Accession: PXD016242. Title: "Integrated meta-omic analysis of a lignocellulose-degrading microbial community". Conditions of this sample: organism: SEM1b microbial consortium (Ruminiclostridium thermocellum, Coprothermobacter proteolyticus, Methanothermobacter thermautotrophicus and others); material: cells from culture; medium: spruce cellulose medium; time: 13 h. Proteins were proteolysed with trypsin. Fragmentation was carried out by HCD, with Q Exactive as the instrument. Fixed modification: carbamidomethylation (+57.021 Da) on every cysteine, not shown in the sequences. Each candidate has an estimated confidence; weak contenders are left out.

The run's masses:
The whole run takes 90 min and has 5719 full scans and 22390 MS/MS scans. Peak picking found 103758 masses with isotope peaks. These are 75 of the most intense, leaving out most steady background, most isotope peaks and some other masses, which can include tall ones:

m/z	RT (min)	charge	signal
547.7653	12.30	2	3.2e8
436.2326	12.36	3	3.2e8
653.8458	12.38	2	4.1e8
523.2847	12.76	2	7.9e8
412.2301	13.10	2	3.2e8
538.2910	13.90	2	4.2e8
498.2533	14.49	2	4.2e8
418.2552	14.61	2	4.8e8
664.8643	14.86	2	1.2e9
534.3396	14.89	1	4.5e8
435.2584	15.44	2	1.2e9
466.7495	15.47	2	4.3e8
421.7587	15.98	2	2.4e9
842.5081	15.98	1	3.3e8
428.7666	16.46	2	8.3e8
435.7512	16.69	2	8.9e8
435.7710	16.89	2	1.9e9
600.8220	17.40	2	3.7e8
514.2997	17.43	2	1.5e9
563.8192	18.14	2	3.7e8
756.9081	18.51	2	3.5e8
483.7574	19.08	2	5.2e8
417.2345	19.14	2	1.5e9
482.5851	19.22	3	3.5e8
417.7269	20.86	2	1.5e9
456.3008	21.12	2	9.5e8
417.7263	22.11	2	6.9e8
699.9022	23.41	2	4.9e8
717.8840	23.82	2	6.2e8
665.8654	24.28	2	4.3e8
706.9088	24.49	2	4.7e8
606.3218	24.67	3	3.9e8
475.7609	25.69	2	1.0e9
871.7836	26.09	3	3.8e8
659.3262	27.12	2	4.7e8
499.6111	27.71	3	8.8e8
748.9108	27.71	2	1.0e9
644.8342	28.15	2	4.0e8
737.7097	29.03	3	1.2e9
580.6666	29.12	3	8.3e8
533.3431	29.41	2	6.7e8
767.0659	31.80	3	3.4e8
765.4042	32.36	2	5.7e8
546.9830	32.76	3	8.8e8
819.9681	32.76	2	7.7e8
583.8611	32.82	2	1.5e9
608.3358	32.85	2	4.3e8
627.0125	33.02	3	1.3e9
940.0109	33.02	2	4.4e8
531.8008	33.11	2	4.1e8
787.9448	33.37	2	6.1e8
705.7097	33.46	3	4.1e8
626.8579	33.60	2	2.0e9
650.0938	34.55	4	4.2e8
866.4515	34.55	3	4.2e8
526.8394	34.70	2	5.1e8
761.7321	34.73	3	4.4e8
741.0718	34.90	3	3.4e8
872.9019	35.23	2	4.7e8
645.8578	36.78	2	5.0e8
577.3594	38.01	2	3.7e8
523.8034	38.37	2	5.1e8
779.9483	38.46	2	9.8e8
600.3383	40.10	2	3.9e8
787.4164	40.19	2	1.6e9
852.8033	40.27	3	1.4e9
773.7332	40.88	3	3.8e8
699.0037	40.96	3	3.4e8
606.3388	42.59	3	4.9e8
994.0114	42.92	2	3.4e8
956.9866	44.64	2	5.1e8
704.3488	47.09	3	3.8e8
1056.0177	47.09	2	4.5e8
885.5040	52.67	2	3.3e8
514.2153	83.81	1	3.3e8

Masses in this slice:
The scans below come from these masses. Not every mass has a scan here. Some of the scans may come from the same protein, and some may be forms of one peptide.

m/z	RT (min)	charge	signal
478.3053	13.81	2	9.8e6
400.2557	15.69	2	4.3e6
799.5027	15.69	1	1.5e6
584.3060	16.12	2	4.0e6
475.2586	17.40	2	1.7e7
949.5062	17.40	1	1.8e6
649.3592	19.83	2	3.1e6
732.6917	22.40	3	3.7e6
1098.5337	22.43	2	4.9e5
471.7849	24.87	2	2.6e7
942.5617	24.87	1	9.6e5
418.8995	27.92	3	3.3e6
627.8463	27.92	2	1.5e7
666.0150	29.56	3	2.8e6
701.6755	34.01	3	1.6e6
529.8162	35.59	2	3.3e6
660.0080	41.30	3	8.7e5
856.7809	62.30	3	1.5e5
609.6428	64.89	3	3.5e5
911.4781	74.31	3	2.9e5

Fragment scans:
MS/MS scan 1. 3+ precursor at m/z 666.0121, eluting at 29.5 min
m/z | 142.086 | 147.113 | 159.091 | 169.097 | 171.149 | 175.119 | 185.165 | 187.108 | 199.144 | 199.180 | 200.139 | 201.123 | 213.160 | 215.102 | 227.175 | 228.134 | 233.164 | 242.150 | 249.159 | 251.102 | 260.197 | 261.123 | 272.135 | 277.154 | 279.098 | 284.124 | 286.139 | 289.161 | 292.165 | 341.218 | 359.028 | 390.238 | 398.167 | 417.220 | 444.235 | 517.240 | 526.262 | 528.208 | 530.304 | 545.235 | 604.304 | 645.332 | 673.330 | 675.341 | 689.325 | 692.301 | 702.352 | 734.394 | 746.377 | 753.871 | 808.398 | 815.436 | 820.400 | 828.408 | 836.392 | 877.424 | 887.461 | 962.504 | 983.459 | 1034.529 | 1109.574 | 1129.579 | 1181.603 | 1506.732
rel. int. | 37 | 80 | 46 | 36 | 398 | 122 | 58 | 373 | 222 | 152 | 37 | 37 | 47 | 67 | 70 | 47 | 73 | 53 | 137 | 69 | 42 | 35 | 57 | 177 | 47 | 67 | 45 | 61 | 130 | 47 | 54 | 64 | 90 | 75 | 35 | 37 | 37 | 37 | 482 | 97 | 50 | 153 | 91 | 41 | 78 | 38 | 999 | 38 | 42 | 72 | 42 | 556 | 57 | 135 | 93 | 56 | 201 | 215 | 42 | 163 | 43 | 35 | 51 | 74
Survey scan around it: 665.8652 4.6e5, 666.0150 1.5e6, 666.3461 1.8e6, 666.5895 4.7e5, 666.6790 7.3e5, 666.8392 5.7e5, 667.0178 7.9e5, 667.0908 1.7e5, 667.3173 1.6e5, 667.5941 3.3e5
What each peak is:
ion	m/z
y1 +R	175.119
y2 +N	289.161
y3 +Q	417.220
y4 +L	530.304
y5 +D	645.332
y6 +G	702.352
y7 +I	815.436
y8 +F	962.504
y9 +F	1109.574
y13	1506.732
y13++	753.871
b2 +VV	199.144
b8	887.461
b8++	444.235
b9 +F	1034.529
b10 +F	1181.603
y2-NH3	272.135
a2	171.149
internal LQ	242.150
internal PGE	284.124
internal IGD	286.139
internal YK	292.165
internal PGEN	398.167
internal PGENF	545.235
internal PGENFF	692.301
Call: VVYKPGENFFIGDLQNR (very high, 99%)
Protein: CRISPR-associated protein, Csh2 family (Cthe_3202, A3DKB8, Acetivibrio thermocellus)

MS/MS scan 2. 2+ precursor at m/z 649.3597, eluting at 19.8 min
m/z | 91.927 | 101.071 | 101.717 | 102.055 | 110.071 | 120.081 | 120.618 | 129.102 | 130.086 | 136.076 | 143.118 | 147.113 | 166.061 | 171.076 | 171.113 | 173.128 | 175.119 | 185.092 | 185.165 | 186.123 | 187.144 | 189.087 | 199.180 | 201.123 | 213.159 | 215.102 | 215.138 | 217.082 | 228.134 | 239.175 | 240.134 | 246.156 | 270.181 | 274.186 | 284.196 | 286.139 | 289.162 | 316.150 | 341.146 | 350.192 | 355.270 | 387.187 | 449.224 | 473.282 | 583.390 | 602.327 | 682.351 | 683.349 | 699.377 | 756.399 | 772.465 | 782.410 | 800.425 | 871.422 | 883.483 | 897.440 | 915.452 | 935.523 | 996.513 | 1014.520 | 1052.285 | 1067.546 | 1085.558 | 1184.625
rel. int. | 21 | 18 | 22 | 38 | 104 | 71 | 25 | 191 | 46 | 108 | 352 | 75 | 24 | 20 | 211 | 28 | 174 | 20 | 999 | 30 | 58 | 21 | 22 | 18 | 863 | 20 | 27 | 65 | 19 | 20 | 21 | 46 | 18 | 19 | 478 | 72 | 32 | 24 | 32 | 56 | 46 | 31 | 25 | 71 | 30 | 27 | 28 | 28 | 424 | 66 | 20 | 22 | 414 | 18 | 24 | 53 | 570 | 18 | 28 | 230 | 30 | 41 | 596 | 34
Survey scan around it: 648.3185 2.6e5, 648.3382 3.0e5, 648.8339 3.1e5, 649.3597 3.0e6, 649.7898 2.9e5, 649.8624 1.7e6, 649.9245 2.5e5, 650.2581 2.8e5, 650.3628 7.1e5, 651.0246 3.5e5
What each peak is:
ion	m/z
y1 +R	175.119
y2 +A	246.156
y4 +NL	473.282
y5 +E	602.327
y6 +P	699.377
y6++	350.192
y7 +T	800.425
y8 +D	915.452
y9 +V	1014.520
y10 +A	1085.558
y11 +V	1184.625
b2 +IV	213.159
b3 +A	284.196
y6-NH3	682.351
y7-H2O	782.410
y8-H2O	897.440
y8-H2O++	449.224
y9-H2O	996.513
y10-H2O	1067.546
a2	185.165
internal VA-CO	143.118
internal VA	171.113
internal DT-CO	189.087
internal VD	215.102
internal DT	217.082
internal NL	228.134
internal VAV	270.181
internal AVD	286.139
internal VDT	316.150
internal PEN	341.146
internal AVDT	387.187
immonium E	102.055
Call: IVAVDTPENLAR (very high, 99%)
Protein: ABC transporter related protein (Cthe_2706, A3DIX6, Acetivibrio thermocellus)

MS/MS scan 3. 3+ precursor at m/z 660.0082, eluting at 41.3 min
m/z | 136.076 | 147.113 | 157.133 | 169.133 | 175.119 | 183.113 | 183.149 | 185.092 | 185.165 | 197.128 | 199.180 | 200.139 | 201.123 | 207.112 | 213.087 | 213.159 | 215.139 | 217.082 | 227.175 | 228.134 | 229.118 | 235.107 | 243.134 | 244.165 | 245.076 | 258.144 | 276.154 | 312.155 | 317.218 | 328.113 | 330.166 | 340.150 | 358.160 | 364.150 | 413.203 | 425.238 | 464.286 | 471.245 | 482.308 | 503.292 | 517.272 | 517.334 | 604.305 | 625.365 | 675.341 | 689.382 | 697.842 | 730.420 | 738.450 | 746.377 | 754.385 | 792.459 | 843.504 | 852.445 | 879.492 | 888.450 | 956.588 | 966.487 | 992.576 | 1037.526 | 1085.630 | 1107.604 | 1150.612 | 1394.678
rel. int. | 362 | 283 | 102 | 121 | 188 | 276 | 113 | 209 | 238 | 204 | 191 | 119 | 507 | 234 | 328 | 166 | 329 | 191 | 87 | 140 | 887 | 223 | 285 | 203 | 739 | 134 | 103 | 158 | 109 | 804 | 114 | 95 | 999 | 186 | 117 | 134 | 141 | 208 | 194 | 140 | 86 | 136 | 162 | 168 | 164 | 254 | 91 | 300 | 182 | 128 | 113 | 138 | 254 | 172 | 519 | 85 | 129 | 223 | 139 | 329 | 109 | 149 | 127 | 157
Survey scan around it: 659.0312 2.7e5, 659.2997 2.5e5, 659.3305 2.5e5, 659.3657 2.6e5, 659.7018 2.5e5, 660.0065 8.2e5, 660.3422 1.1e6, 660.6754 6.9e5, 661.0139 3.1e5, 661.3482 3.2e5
What each peak is:
ion	m/z
y1 +K	147.113
y2 +E	276.154
y4 +KI	517.334
y6 +GD	689.382
y7 +Y	852.445
y8 +N	966.487
y9 +A	1037.526
y10 +L	1150.612
y12 +DE	1394.678
y12++	697.842
y13++ +I	754.385
b2 +LD	229.118
b3 +E	358.160
b4 +L	471.245
y2-H2O	258.144
b3-H2O	340.150
a2	201.123
a3	330.166
immonium Y	136.076
Call: LDELIDELANYGDKIEK (very high, 99%)
Protein: CRISPR-associated protein, Csh2 family (Cthe_3202, A3DKB8, Acetivibrio thermocellus)

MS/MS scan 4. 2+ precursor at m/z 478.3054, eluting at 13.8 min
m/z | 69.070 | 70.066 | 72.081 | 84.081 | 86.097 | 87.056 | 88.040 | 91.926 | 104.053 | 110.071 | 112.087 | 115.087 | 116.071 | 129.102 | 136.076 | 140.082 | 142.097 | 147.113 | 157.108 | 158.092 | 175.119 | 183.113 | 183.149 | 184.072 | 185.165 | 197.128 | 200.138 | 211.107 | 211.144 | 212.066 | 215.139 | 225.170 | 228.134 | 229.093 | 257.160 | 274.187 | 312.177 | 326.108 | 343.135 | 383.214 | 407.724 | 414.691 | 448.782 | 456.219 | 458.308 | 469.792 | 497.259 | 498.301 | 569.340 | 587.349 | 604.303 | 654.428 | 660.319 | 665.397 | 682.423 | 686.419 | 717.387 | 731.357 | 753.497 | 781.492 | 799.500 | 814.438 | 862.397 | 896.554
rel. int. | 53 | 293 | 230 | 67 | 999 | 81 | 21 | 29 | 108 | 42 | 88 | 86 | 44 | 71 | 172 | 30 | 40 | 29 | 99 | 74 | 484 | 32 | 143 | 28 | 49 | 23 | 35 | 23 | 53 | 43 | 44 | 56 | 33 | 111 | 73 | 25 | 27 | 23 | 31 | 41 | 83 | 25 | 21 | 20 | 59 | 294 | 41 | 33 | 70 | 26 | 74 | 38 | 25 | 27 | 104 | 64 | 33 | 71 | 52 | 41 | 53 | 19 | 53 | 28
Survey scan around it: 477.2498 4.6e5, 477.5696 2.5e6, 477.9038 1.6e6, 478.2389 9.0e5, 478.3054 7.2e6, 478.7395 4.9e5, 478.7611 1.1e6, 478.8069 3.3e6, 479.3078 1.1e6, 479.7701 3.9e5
What each peak is:
ion	m/z
y1 +R	175.119
y2 +V	274.187
y4 +AI	458.308
y5 +E	587.349
y6 +V	686.419
y7 +I	799.500
b4	498.301
b5 +A	569.340
b6 +I	682.423
b7 +V	781.492
y1-H2O	157.108
y1-NH3	158.092
y2-NH3	257.160
b6-NH3	665.397
a6	654.428
a7	753.497
p-NH3++	469.792
immonium V	72.081
immonium L/I	86.097
immonium R-NH3	112.087
Call: RIVEAIVR (very high, 99%)
Protein: L-lactate dehydrogenase (ldh, Q8KQC4, Acetivibrio thermocellus)
Probably mixed in: INNNIMAYNAHR [z=3] - b2 228.134, y2 312.177, y3 383.214, b4 456.219, y4 497.259, y5 660.319, y6 731.357, y7 862.397

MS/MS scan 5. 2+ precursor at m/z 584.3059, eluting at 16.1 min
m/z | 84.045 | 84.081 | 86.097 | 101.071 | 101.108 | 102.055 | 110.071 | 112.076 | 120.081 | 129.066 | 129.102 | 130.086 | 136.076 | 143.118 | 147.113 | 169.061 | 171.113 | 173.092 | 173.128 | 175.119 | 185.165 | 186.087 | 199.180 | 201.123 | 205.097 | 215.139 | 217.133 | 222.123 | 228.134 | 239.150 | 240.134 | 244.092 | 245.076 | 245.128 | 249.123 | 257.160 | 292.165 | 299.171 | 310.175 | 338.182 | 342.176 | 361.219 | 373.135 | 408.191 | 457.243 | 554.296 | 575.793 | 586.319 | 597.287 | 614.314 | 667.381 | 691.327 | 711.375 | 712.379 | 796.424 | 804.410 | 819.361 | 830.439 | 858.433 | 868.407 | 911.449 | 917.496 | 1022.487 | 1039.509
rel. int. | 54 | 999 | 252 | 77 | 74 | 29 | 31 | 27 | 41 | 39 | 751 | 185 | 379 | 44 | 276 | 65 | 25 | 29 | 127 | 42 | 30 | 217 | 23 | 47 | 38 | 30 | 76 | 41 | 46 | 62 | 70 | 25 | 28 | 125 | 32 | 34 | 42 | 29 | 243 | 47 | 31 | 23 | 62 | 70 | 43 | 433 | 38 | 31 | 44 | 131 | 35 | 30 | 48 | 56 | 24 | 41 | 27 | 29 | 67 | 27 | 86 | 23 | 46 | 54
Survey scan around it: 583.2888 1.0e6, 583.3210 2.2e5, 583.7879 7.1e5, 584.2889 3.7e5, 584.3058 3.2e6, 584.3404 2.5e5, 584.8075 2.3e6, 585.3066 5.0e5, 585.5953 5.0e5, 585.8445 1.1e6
What each peak is:
ion	m/z
y1 +K	147.113
y2 +Y	310.175
y3 +F	457.243
y4 +P	554.296
y5 +I	667.381
y6 +E	796.424
y7 +D	911.449
y8 +Q	1039.509
b2 +KQ	257.160
b5 +DEI	614.314
b7 +PF	858.433
y1-H2O	129.102
y1-NH3	130.086
y2-H2O	292.165
y8-NH3	1022.487
b2-H2O	239.150
b2-NH3	240.134
b5-NH3	597.287
a1	101.108
a5	586.319
a7	830.439
p-NH3++	575.793
internal PF-CO	217.133
internal QD	244.092
internal DE	245.076
internal PF	245.128
internal QDE	373.135
internal PFY	408.191
immonium E-H2O	84.045
immonium K-NH3	84.081
immonium L/I	86.097
immonium Q	101.071
immonium E	102.055
immonium F	120.081
immonium Y	136.076
Call: KQDEIPFYK (very high, 99%)
Protein: NADH dehydrogenase (Quinone) (Cthe_0429, A3DCI8, Acetivibrio thermocellus)

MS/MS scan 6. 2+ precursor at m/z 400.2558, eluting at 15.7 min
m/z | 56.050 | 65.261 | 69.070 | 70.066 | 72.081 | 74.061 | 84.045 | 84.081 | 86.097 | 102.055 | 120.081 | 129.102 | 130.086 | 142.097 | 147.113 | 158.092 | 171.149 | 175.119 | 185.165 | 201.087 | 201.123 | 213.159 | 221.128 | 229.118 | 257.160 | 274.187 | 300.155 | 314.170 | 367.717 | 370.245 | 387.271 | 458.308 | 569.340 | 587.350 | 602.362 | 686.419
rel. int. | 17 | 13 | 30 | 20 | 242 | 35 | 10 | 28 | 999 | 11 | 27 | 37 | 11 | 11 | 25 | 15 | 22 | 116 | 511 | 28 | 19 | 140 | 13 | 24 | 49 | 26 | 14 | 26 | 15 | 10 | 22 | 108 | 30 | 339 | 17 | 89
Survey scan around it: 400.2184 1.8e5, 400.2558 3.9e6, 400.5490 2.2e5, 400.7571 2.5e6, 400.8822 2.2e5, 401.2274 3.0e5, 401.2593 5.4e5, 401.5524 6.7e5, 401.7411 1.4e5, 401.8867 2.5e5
Relative to scan 4, this peptide measures about 156.10 Da lighter. The peaks in common include scan 4's y1, y2, y4, y5 and y6.
What each peak is:
ion	m/z
y1 +R	175.119
y2 +V	274.187
y3 +I	387.271
y4 +A	458.308
y5 +E	587.350
y6 +V	686.419
b2 +IV	213.159
y1-NH3	158.092
y2-NH3	257.160
y3-NH3	370.245
y5-H2O	569.340
a2	185.165
internal EA	201.087
internal VE-CO	201.123
internal VE	229.118
internal VEA	300.155
internal EAI	314.170
immonium V	72.081
immonium E-H2O	84.045
immonium L/I	86.097
immonium E	102.055
Call: IVEAIVR (very high, 99%)
Protein: L-lactate dehydrogenase (ldh, Q8KQC4, Acetivibrio thermocellus)

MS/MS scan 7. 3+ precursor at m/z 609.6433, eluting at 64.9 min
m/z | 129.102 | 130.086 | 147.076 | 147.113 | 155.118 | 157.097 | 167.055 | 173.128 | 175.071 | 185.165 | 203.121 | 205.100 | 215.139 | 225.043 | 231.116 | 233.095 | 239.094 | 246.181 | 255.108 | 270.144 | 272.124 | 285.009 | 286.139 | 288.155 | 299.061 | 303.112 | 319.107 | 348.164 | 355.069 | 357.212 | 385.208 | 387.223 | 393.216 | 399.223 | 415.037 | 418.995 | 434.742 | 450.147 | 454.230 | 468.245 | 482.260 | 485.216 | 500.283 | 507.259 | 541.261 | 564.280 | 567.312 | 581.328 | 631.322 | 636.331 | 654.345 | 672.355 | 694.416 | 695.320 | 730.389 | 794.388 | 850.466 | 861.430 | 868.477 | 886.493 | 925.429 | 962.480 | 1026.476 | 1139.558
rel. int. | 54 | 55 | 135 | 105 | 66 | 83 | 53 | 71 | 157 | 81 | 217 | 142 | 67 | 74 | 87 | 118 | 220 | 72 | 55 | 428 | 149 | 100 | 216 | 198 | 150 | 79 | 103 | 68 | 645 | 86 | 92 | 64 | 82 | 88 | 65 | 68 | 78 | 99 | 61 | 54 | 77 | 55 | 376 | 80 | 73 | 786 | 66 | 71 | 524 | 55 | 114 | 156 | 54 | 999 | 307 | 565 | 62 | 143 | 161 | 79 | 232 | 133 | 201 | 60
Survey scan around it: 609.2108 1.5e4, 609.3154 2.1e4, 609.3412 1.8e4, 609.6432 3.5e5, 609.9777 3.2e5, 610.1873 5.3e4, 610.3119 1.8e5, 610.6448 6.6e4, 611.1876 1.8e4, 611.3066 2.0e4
What each peak is: nothing assigned
Call: not identified

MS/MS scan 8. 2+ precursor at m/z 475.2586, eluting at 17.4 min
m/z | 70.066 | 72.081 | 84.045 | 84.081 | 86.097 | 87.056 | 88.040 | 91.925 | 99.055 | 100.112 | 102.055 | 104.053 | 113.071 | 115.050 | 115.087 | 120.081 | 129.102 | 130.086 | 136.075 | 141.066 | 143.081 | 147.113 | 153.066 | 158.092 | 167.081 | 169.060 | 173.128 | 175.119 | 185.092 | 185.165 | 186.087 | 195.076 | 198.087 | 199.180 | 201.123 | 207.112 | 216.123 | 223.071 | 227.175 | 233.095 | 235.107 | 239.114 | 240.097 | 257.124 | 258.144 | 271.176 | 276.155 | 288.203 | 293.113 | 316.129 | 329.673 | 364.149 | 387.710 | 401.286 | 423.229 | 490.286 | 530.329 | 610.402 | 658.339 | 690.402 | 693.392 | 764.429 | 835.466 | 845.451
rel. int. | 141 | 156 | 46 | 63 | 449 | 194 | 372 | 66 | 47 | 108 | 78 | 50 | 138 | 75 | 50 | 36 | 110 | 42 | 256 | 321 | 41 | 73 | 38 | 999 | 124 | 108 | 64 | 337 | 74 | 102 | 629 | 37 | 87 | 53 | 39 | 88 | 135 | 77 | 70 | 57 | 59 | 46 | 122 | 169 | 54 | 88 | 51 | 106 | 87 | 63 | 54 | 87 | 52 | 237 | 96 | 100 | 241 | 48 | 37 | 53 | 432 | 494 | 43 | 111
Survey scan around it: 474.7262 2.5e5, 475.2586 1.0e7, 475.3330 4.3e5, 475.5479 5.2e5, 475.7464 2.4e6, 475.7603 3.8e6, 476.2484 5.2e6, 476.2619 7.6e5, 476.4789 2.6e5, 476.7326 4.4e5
What each peak is:
ion	m/z
y1 +R	175.119
y2 +I	288.203
y3 +I	401.286
y4 +E	530.329
y5 +Y	693.392
y6 +A	764.429
y7 +A	835.466
b2 +NA	186.087
b3 +A	257.124
y2-NH3	271.176
b2-NH3	169.060
b3-H2O	239.114
b3-NH3	240.097
a1	87.056
a2	158.092
internal AA-CO	115.087
internal AA	143.081
internal II-CO	199.180
internal AY-CO	207.112
internal II	227.175
internal AY	235.107
internal YE	293.113
internal AYE	364.149
immonium E-H2O	84.045
immonium L/I	86.097
immonium E	102.055
immonium Y	136.075
Call: NAAYEIIR (very high, 99%)
Protein: L-lactate dehydrogenase (ldh, Q8KQC4, Acetivibrio thermocellus)

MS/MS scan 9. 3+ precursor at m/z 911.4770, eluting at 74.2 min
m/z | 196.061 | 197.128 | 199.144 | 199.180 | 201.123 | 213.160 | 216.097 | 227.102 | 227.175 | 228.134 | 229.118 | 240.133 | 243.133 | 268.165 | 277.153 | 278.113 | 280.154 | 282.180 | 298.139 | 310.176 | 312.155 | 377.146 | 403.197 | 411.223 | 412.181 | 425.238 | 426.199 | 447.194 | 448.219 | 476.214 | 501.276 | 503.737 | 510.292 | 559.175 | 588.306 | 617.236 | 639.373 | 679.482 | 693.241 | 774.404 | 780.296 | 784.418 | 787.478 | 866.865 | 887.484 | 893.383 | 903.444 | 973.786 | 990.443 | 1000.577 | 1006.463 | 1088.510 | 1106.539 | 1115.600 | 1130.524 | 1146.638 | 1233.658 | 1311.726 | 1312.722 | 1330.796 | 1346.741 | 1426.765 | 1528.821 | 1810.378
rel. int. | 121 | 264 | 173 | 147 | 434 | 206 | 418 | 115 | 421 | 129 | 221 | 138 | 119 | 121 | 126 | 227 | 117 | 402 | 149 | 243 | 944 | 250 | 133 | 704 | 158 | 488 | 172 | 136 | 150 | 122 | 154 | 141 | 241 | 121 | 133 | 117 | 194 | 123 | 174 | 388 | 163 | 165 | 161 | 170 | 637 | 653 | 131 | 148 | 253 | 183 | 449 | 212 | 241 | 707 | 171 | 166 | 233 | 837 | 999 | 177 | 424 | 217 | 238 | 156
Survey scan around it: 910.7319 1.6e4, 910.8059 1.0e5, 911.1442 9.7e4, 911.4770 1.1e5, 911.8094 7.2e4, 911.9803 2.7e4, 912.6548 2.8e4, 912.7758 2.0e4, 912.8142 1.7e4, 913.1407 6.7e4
What each peak is:
ion	m/z
y2 +YK	310.176
y3 +T	411.223
y4 +V	510.292
y6 +TY	774.404
y7 +L	887.484
y8 +I	1000.577
y9 +D	1115.600
y11 +PV	1311.726
b2 +YN	278.113
b6	780.296
b7 +L	893.383
b8 +L	1006.463
b9-NH3	1088.510
internal PVD	312.155
internal PVDI	425.238
internal NPVD	426.199
internal PVDILT	639.373
y11 isotope	1312.722
Call: YNNDCILLVVTNPVDILTYVTYK selected as M+2 (high, 95%)
Protein: L-lactate dehydrogenase (ldh, Q8KQC4, Acetivibrio thermocellus)

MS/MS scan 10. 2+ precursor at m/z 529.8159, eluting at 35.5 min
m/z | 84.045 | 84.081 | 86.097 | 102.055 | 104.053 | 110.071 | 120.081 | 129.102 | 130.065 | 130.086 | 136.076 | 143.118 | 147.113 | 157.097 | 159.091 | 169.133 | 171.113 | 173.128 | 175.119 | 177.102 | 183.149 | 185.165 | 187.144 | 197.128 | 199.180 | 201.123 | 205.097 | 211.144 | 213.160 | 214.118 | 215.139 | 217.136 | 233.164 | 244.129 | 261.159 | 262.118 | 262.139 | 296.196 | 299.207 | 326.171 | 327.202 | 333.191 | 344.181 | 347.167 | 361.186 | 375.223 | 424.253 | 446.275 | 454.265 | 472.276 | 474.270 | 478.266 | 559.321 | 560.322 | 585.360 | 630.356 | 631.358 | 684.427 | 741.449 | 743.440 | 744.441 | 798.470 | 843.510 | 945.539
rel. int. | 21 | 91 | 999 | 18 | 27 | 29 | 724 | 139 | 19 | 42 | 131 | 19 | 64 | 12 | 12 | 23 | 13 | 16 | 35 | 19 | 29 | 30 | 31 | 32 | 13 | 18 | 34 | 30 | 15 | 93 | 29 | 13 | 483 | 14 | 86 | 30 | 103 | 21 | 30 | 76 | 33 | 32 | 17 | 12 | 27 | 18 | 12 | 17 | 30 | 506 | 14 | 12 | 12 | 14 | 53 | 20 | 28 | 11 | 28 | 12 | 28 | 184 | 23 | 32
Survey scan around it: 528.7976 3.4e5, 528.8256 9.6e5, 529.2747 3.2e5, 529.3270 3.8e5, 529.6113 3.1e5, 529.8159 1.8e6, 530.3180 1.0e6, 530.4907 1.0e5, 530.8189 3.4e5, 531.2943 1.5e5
What each peak is:
ion	m/z
y1 +K	147.113
y2 +D	262.139
y3 +L	375.223
y4 +P	472.276
y5 +I	585.360
y6 +V	684.427
y7 +G	741.449
y8 +G	798.470
y9 +F	945.539
b2 +LF	261.159
b5 +GGV	474.270
y1-H2O	129.102
y1-NH3	130.086
y2-H2O	244.129
y4-H2O	454.265
a2	233.164
a5	446.275
internal GV	157.097
internal FG-CO	177.102
internal IP-CO	183.149
internal VI-CO	185.165
internal FG	205.097
internal IP	211.144
internal VI	213.160
internal GGV	214.118
internal FGG	262.118
internal PLD	326.171
internal GGVI	327.202
internal FGGV	361.186
immonium K-NH3	84.081
immonium L/I	86.097
immonium F	120.081
Call: LFGGVIPLDK (very high, 99%)
Protein: CRISPR-associated protein, Csh2 family (Cthe_3202, A3DKB8, Acetivibrio thermocellus)

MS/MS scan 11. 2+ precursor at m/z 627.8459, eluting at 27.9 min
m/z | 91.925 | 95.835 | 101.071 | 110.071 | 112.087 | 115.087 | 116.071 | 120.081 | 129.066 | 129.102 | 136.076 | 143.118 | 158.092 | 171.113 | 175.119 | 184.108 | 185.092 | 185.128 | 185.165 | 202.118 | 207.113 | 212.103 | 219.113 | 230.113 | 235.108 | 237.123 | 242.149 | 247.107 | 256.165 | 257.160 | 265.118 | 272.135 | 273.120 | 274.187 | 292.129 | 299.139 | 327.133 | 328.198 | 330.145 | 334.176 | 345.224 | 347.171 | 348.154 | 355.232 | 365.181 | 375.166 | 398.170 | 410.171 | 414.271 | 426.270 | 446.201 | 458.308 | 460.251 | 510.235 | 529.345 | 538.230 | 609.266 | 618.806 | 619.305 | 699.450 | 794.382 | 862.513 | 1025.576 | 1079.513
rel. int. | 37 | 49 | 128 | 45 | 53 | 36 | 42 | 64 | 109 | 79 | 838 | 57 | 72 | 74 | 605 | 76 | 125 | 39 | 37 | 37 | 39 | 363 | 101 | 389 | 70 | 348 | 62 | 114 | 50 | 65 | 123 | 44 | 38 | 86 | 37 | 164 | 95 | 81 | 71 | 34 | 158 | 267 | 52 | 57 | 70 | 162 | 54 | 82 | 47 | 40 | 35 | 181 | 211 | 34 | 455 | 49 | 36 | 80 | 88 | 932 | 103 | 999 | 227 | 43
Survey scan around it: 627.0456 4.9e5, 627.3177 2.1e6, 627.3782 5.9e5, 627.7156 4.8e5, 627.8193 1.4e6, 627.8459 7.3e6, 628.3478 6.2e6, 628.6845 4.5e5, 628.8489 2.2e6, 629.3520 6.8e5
What each peak is:
ion	m/z
y1 +R	175.119
y2 +V	274.187
y3 +A	345.224
y4 +L	458.308
y5 +A	529.345
y7 +AV	699.450
y8 +Y	862.513
y9 +Y	1025.576
b2 +GA	129.066
b3 +T	230.113
y1-NH3	158.092
y2-NH3	257.160
y3-NH3	328.198
b3-H2O	212.103
b4-H2O	375.166
b5-H2O	538.230
b6-H2O	609.266
a2	101.071
a3	202.118
internal AV-CO	143.118
internal AV	171.113
internal AL	185.128
internal YA-CO	207.113
internal YA	235.108
internal TY-CO	237.123
internal AVA	242.149
internal TY-H2O	247.107
internal ALA	256.165
internal TY	265.118
internal YY-CO	299.139
internal YY	327.133
internal YAV	334.176
internal AVAL	355.232
internal YYA	398.170
immonium R-NH3	112.087
immonium Y	136.076
Call: GATYYAVALAVR (very high, 99%)
Protein: L-lactate dehydrogenase (ldh, Q8KQC4, Acetivibrio thermocellus)

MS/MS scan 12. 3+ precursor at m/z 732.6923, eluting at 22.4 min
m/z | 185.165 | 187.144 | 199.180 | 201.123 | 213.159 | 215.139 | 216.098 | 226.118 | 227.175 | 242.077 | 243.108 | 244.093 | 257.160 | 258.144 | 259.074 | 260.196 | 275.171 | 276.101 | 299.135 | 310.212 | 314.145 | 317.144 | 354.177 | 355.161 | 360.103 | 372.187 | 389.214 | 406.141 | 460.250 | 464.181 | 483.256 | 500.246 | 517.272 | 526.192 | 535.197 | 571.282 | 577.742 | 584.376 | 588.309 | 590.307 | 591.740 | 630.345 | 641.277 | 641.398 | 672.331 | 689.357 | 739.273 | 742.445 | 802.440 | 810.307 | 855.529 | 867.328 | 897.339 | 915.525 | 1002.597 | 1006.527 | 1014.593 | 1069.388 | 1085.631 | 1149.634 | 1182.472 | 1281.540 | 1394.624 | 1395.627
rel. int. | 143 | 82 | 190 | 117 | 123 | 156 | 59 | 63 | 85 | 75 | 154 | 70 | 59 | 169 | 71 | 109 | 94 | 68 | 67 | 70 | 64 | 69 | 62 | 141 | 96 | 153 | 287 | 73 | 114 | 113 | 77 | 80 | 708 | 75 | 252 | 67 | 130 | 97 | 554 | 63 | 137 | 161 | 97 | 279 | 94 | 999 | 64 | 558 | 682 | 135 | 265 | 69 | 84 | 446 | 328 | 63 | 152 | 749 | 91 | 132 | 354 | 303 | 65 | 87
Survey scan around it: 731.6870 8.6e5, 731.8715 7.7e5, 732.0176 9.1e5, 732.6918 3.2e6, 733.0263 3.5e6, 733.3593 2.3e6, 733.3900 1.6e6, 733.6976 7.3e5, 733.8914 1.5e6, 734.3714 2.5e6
What each peak is:
ion	m/z
y2 +QK	275.171
y3 +N	389.214
y4 +A	460.250
y5 +G	517.272
y6 +A	588.309
y7 +T	689.357
y8 +I	802.440
y9 +I	915.525
y10 +V	1014.593
b6	739.273
b7 +A	810.307
b8 +G	867.328
b10 +SD	1069.388
b10++	535.197
b11 +I	1182.472
b11++	591.740
b12 +V	1281.540
b12++	641.277
b13 +I	1394.624
y2-H2O	257.160
y2-NH3	258.144
y3-NH3	372.187
y5-NH3	500.246
y6-NH3	571.282
y7-NH3	672.331
b10-H2O++	526.192
internal IV-CO	185.165
internal IT-CO	187.144
internal II-CO	199.180
internal IV	213.159
internal IT	215.139
internal AGS	216.098
internal II	227.175
internal NQ	243.108
internal ANQ	314.145
b13 isotope	1395.627
Call: GDYKDCAGSDIVIITAGANQK (very high, 99%)
Protein: L-lactate dehydrogenase (ldh, Q8KQC4, Acetivibrio thermocellus)

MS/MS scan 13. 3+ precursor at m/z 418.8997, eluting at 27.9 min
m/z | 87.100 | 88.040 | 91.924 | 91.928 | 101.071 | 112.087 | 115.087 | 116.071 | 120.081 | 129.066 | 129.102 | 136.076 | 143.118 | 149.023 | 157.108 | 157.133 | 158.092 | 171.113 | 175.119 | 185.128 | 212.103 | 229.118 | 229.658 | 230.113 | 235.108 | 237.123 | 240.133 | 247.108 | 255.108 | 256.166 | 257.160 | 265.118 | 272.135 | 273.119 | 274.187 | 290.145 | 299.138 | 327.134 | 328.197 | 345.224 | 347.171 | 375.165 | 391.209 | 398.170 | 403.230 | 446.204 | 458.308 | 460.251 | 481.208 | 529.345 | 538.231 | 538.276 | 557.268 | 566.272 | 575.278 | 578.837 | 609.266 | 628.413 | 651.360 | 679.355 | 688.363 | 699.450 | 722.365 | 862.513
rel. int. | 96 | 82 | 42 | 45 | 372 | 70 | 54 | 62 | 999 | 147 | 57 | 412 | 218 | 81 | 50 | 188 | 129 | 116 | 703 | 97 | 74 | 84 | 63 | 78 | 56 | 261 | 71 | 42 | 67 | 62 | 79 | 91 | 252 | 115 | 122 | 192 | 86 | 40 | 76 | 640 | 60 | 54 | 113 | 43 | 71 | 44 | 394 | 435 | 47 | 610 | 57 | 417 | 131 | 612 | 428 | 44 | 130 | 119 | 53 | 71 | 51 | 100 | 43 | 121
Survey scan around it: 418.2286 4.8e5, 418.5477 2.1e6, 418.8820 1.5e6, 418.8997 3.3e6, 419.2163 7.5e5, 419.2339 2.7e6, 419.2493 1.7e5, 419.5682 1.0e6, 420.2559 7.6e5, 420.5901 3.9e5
The same neutral mass as scan 11, in a different charge state and at about the same time. Shared peaks include that scan's b3, y1, y2, y3, y4, y5, y7 and y8.
What each peak is:
ion	m/z
y1 +R	175.119
y2 +V	274.187
y3 +A	345.224
y4 +L	458.308
y4++	229.658
y5 +A	529.345
y6 +V	628.413
y7 +A	699.450
y8 +Y	862.513
b2 +GA	129.066
b3 +T	230.113
y1-H2O	157.108
y1-NH3	158.092
y2-NH3	257.160
y3-NH3	328.197
b3-H2O	212.103
b4-H2O	375.165
b5-H2O	538.231
b6-H2O	609.266
a2	101.071
internal AV-CO	143.118
internal AL-CO	157.133
internal AV	171.113
internal AL	185.128
internal YA	235.108
internal TY-CO	237.123
internal TY-H2O	247.108
internal ALA	256.166
internal TY	265.118
internal YY-CO	299.138
internal YY	327.134
internal YYA	398.170
immonium R-NH3	112.087
immonium Y	136.076
Call: GATYYAVALAVR (very high, 99%)
Protein: L-lactate dehydrogenase (ldh, Q8KQC4, Acetivibrio thermocellus)
Probably mixed in: RDFFLDGLDR [z=3] - b2 272.135, y2 290.145, y3 403.230, y4 460.251, b4 566.272, y5 575.278, b5 679.355, y6 688.363

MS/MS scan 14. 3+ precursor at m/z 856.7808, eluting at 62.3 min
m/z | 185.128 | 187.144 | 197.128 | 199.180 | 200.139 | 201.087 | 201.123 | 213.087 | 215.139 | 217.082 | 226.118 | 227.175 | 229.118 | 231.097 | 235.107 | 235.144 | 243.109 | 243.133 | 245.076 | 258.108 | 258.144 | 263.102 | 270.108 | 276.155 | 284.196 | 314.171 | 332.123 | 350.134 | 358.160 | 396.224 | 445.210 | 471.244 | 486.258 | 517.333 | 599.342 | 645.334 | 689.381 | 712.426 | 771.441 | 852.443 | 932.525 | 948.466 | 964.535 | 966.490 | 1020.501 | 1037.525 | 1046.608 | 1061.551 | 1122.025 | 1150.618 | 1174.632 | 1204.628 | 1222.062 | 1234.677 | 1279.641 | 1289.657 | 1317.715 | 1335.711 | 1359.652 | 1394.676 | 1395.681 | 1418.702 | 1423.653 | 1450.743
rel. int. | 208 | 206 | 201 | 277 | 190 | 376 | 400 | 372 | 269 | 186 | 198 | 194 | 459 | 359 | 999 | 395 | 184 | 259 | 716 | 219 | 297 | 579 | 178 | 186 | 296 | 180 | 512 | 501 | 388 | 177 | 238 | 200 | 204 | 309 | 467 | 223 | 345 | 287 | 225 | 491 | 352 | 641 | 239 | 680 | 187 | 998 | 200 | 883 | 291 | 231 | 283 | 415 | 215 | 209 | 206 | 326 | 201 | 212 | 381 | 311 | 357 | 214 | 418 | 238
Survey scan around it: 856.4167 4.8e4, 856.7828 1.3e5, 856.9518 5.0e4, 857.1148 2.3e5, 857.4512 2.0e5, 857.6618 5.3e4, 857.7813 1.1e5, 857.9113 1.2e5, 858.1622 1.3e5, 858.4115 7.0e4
Against scan 3, the neutral mass is about 590.32 Da heavier. The peaks in common include that scan's y2, y4, y6, y7, y8, y9, y10 and y12. Shifted by that mass: that scan's b3 to 948.466 (b8 here), b4 to 1061.551 (b9 here).
What each peak is:
ion	m/z
y2 +EK	276.155
y4 +KI	517.333
y6 +GD	689.381
y7 +Y	852.443
y8 +N	966.490
y9 +A	1037.525
y10 +L	1150.618
y11 +E	1279.641
y12 +D	1394.676
b2 +DF	263.102
b3 +S	350.134
b8	948.466
b9 +L	1061.551
b10 +I	1174.632
b11 +D	1289.657
b11++	645.334
b12 +E	1418.702
y2-H2O	258.144
y9-NH3	1020.501
b3-H2O	332.123
b4-H2O	445.210
a2	235.107
internal LA	185.128
internal LI-CO	199.180
internal SI	201.123
internal EL-CO	215.139
internal DE-CO	217.082
internal LI	227.175
internal LD	229.118
internal EL	243.133
internal DE	245.076
internal ELA	314.171
internal LDE	358.160
internal LDEL	471.244
internal KLDE	486.258
y12 isotope	1395.681
Call: DFSIKLDELIDELANYGDKIEK (high, 90%)
Protein: CRISPR-associated protein, Csh2 family (Cthe_3202, A3DKB8, Acetivibrio thermocellus)

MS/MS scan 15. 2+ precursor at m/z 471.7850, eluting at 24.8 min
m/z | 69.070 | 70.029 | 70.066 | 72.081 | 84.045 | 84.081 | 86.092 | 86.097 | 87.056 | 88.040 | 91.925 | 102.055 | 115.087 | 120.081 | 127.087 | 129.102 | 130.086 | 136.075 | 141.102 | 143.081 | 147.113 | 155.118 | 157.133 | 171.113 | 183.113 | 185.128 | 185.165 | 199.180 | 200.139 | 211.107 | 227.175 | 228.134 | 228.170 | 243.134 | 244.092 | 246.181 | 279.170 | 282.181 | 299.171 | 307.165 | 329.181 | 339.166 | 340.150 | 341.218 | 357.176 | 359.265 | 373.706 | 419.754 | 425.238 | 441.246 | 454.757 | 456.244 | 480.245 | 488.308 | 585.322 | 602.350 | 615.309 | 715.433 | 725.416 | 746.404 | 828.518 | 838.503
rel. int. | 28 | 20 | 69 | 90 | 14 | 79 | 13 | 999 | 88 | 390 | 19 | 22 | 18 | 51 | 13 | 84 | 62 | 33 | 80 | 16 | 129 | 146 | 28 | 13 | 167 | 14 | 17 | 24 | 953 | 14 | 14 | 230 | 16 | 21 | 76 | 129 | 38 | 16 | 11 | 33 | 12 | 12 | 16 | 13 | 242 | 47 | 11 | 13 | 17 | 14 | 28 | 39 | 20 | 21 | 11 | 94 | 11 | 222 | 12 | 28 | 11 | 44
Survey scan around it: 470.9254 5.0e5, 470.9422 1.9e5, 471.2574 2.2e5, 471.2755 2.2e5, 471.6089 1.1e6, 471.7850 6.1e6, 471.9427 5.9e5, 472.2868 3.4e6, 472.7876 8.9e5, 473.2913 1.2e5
What each peak is:
ion	m/z
y1 +K	147.113
y2 +V	246.181
y3 +I	359.265
y4 +E	488.308
y5 +N	602.350
y6 +I	715.433
y7 +I	828.518
b2 +NI	228.134
b3 +I	341.218
y1-H2O	129.102
y1-NH3	130.086
y2-H2O	228.170
y5-NH3	585.322
b2-NH3	211.107
a1	87.056
a2	200.139
internal II-CO	199.180
internal II	227.175
internal EI	243.134
internal NE	244.092
internal INE-H2O	339.166
internal INE	357.176
internal NEIV	456.244
immonium V	72.081
immonium E-H2O	84.045
immonium K-NH3	84.081
immonium L/I	86.097
immonium E	102.055
Call: NIINEIVK (very high, 99%)
Protein: L-lactate dehydrogenase (ldh, Q8KQC4, Acetivibrio thermocellus)

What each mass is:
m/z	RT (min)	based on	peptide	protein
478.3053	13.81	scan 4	RIVEAIVR	ldh
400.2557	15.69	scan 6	IVEAIVR	ldh
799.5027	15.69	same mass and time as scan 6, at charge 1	IVEAIVR	ldh
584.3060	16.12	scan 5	KQDEIPFYK	NADH dehydrogenase (Quinone) (A3DCI8)
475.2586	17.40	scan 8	NAAYEIIR	ldh
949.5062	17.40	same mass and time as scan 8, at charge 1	NAAYEIIR	ldh
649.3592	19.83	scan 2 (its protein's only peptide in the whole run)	IVAVDTPENLAR	ABC transporter related protein (A3DIX6) (rests on one peptide)
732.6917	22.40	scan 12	GDYKDCAGSDIVIITAGANQK	ldh
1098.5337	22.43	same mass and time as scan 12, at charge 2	GDYKDCAGSDIVIITAGANQK	ldh
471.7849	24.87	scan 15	NIINEIVK	ldh
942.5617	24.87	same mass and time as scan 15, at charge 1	NIINEIVK	ldh
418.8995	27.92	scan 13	GATYYAVALAVR	ldh
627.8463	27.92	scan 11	GATYYAVALAVR	ldh
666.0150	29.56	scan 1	VVYKPGENFFIGDLQNR	CRISPR-associated protein, Csh2 family (A3DKB8)
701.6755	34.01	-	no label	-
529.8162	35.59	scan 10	LFGGVIPLDK	CRISPR-associated protein, Csh2 family (A3DKB8)
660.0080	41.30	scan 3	LDELIDELANYGDKIEK	CRISPR-associated protein, Csh2 family (A3DKB8)
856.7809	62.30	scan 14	DFSIKLDELIDELANYGDKIEK	CRISPR-associated protein, Csh2 family (A3DKB8)
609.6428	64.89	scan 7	no label	-
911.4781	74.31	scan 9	YNNDCILLVVTNPVDILTYVTYK selected as M+2	ldh

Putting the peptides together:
- Scans 1, 3, 10 and 14: 4 peptides of CRISPR-associated protein, Csh2 family (Cthe_3202, A3DKB8, Acetivibrio thermocellus). These scans cover residues 105-114, 218-234 and 251-272 of its 305 residues.
- Scans 4, 6, 8, 9, 11, 12, 13 and 15: 7 peptides of L-lactate dehydrogenase (ldh, Q8KQC4, Acetivibrio thermocellus). These scans cover residues 67-87, 105-135, 222-229 and 232-251 of its 317 residues.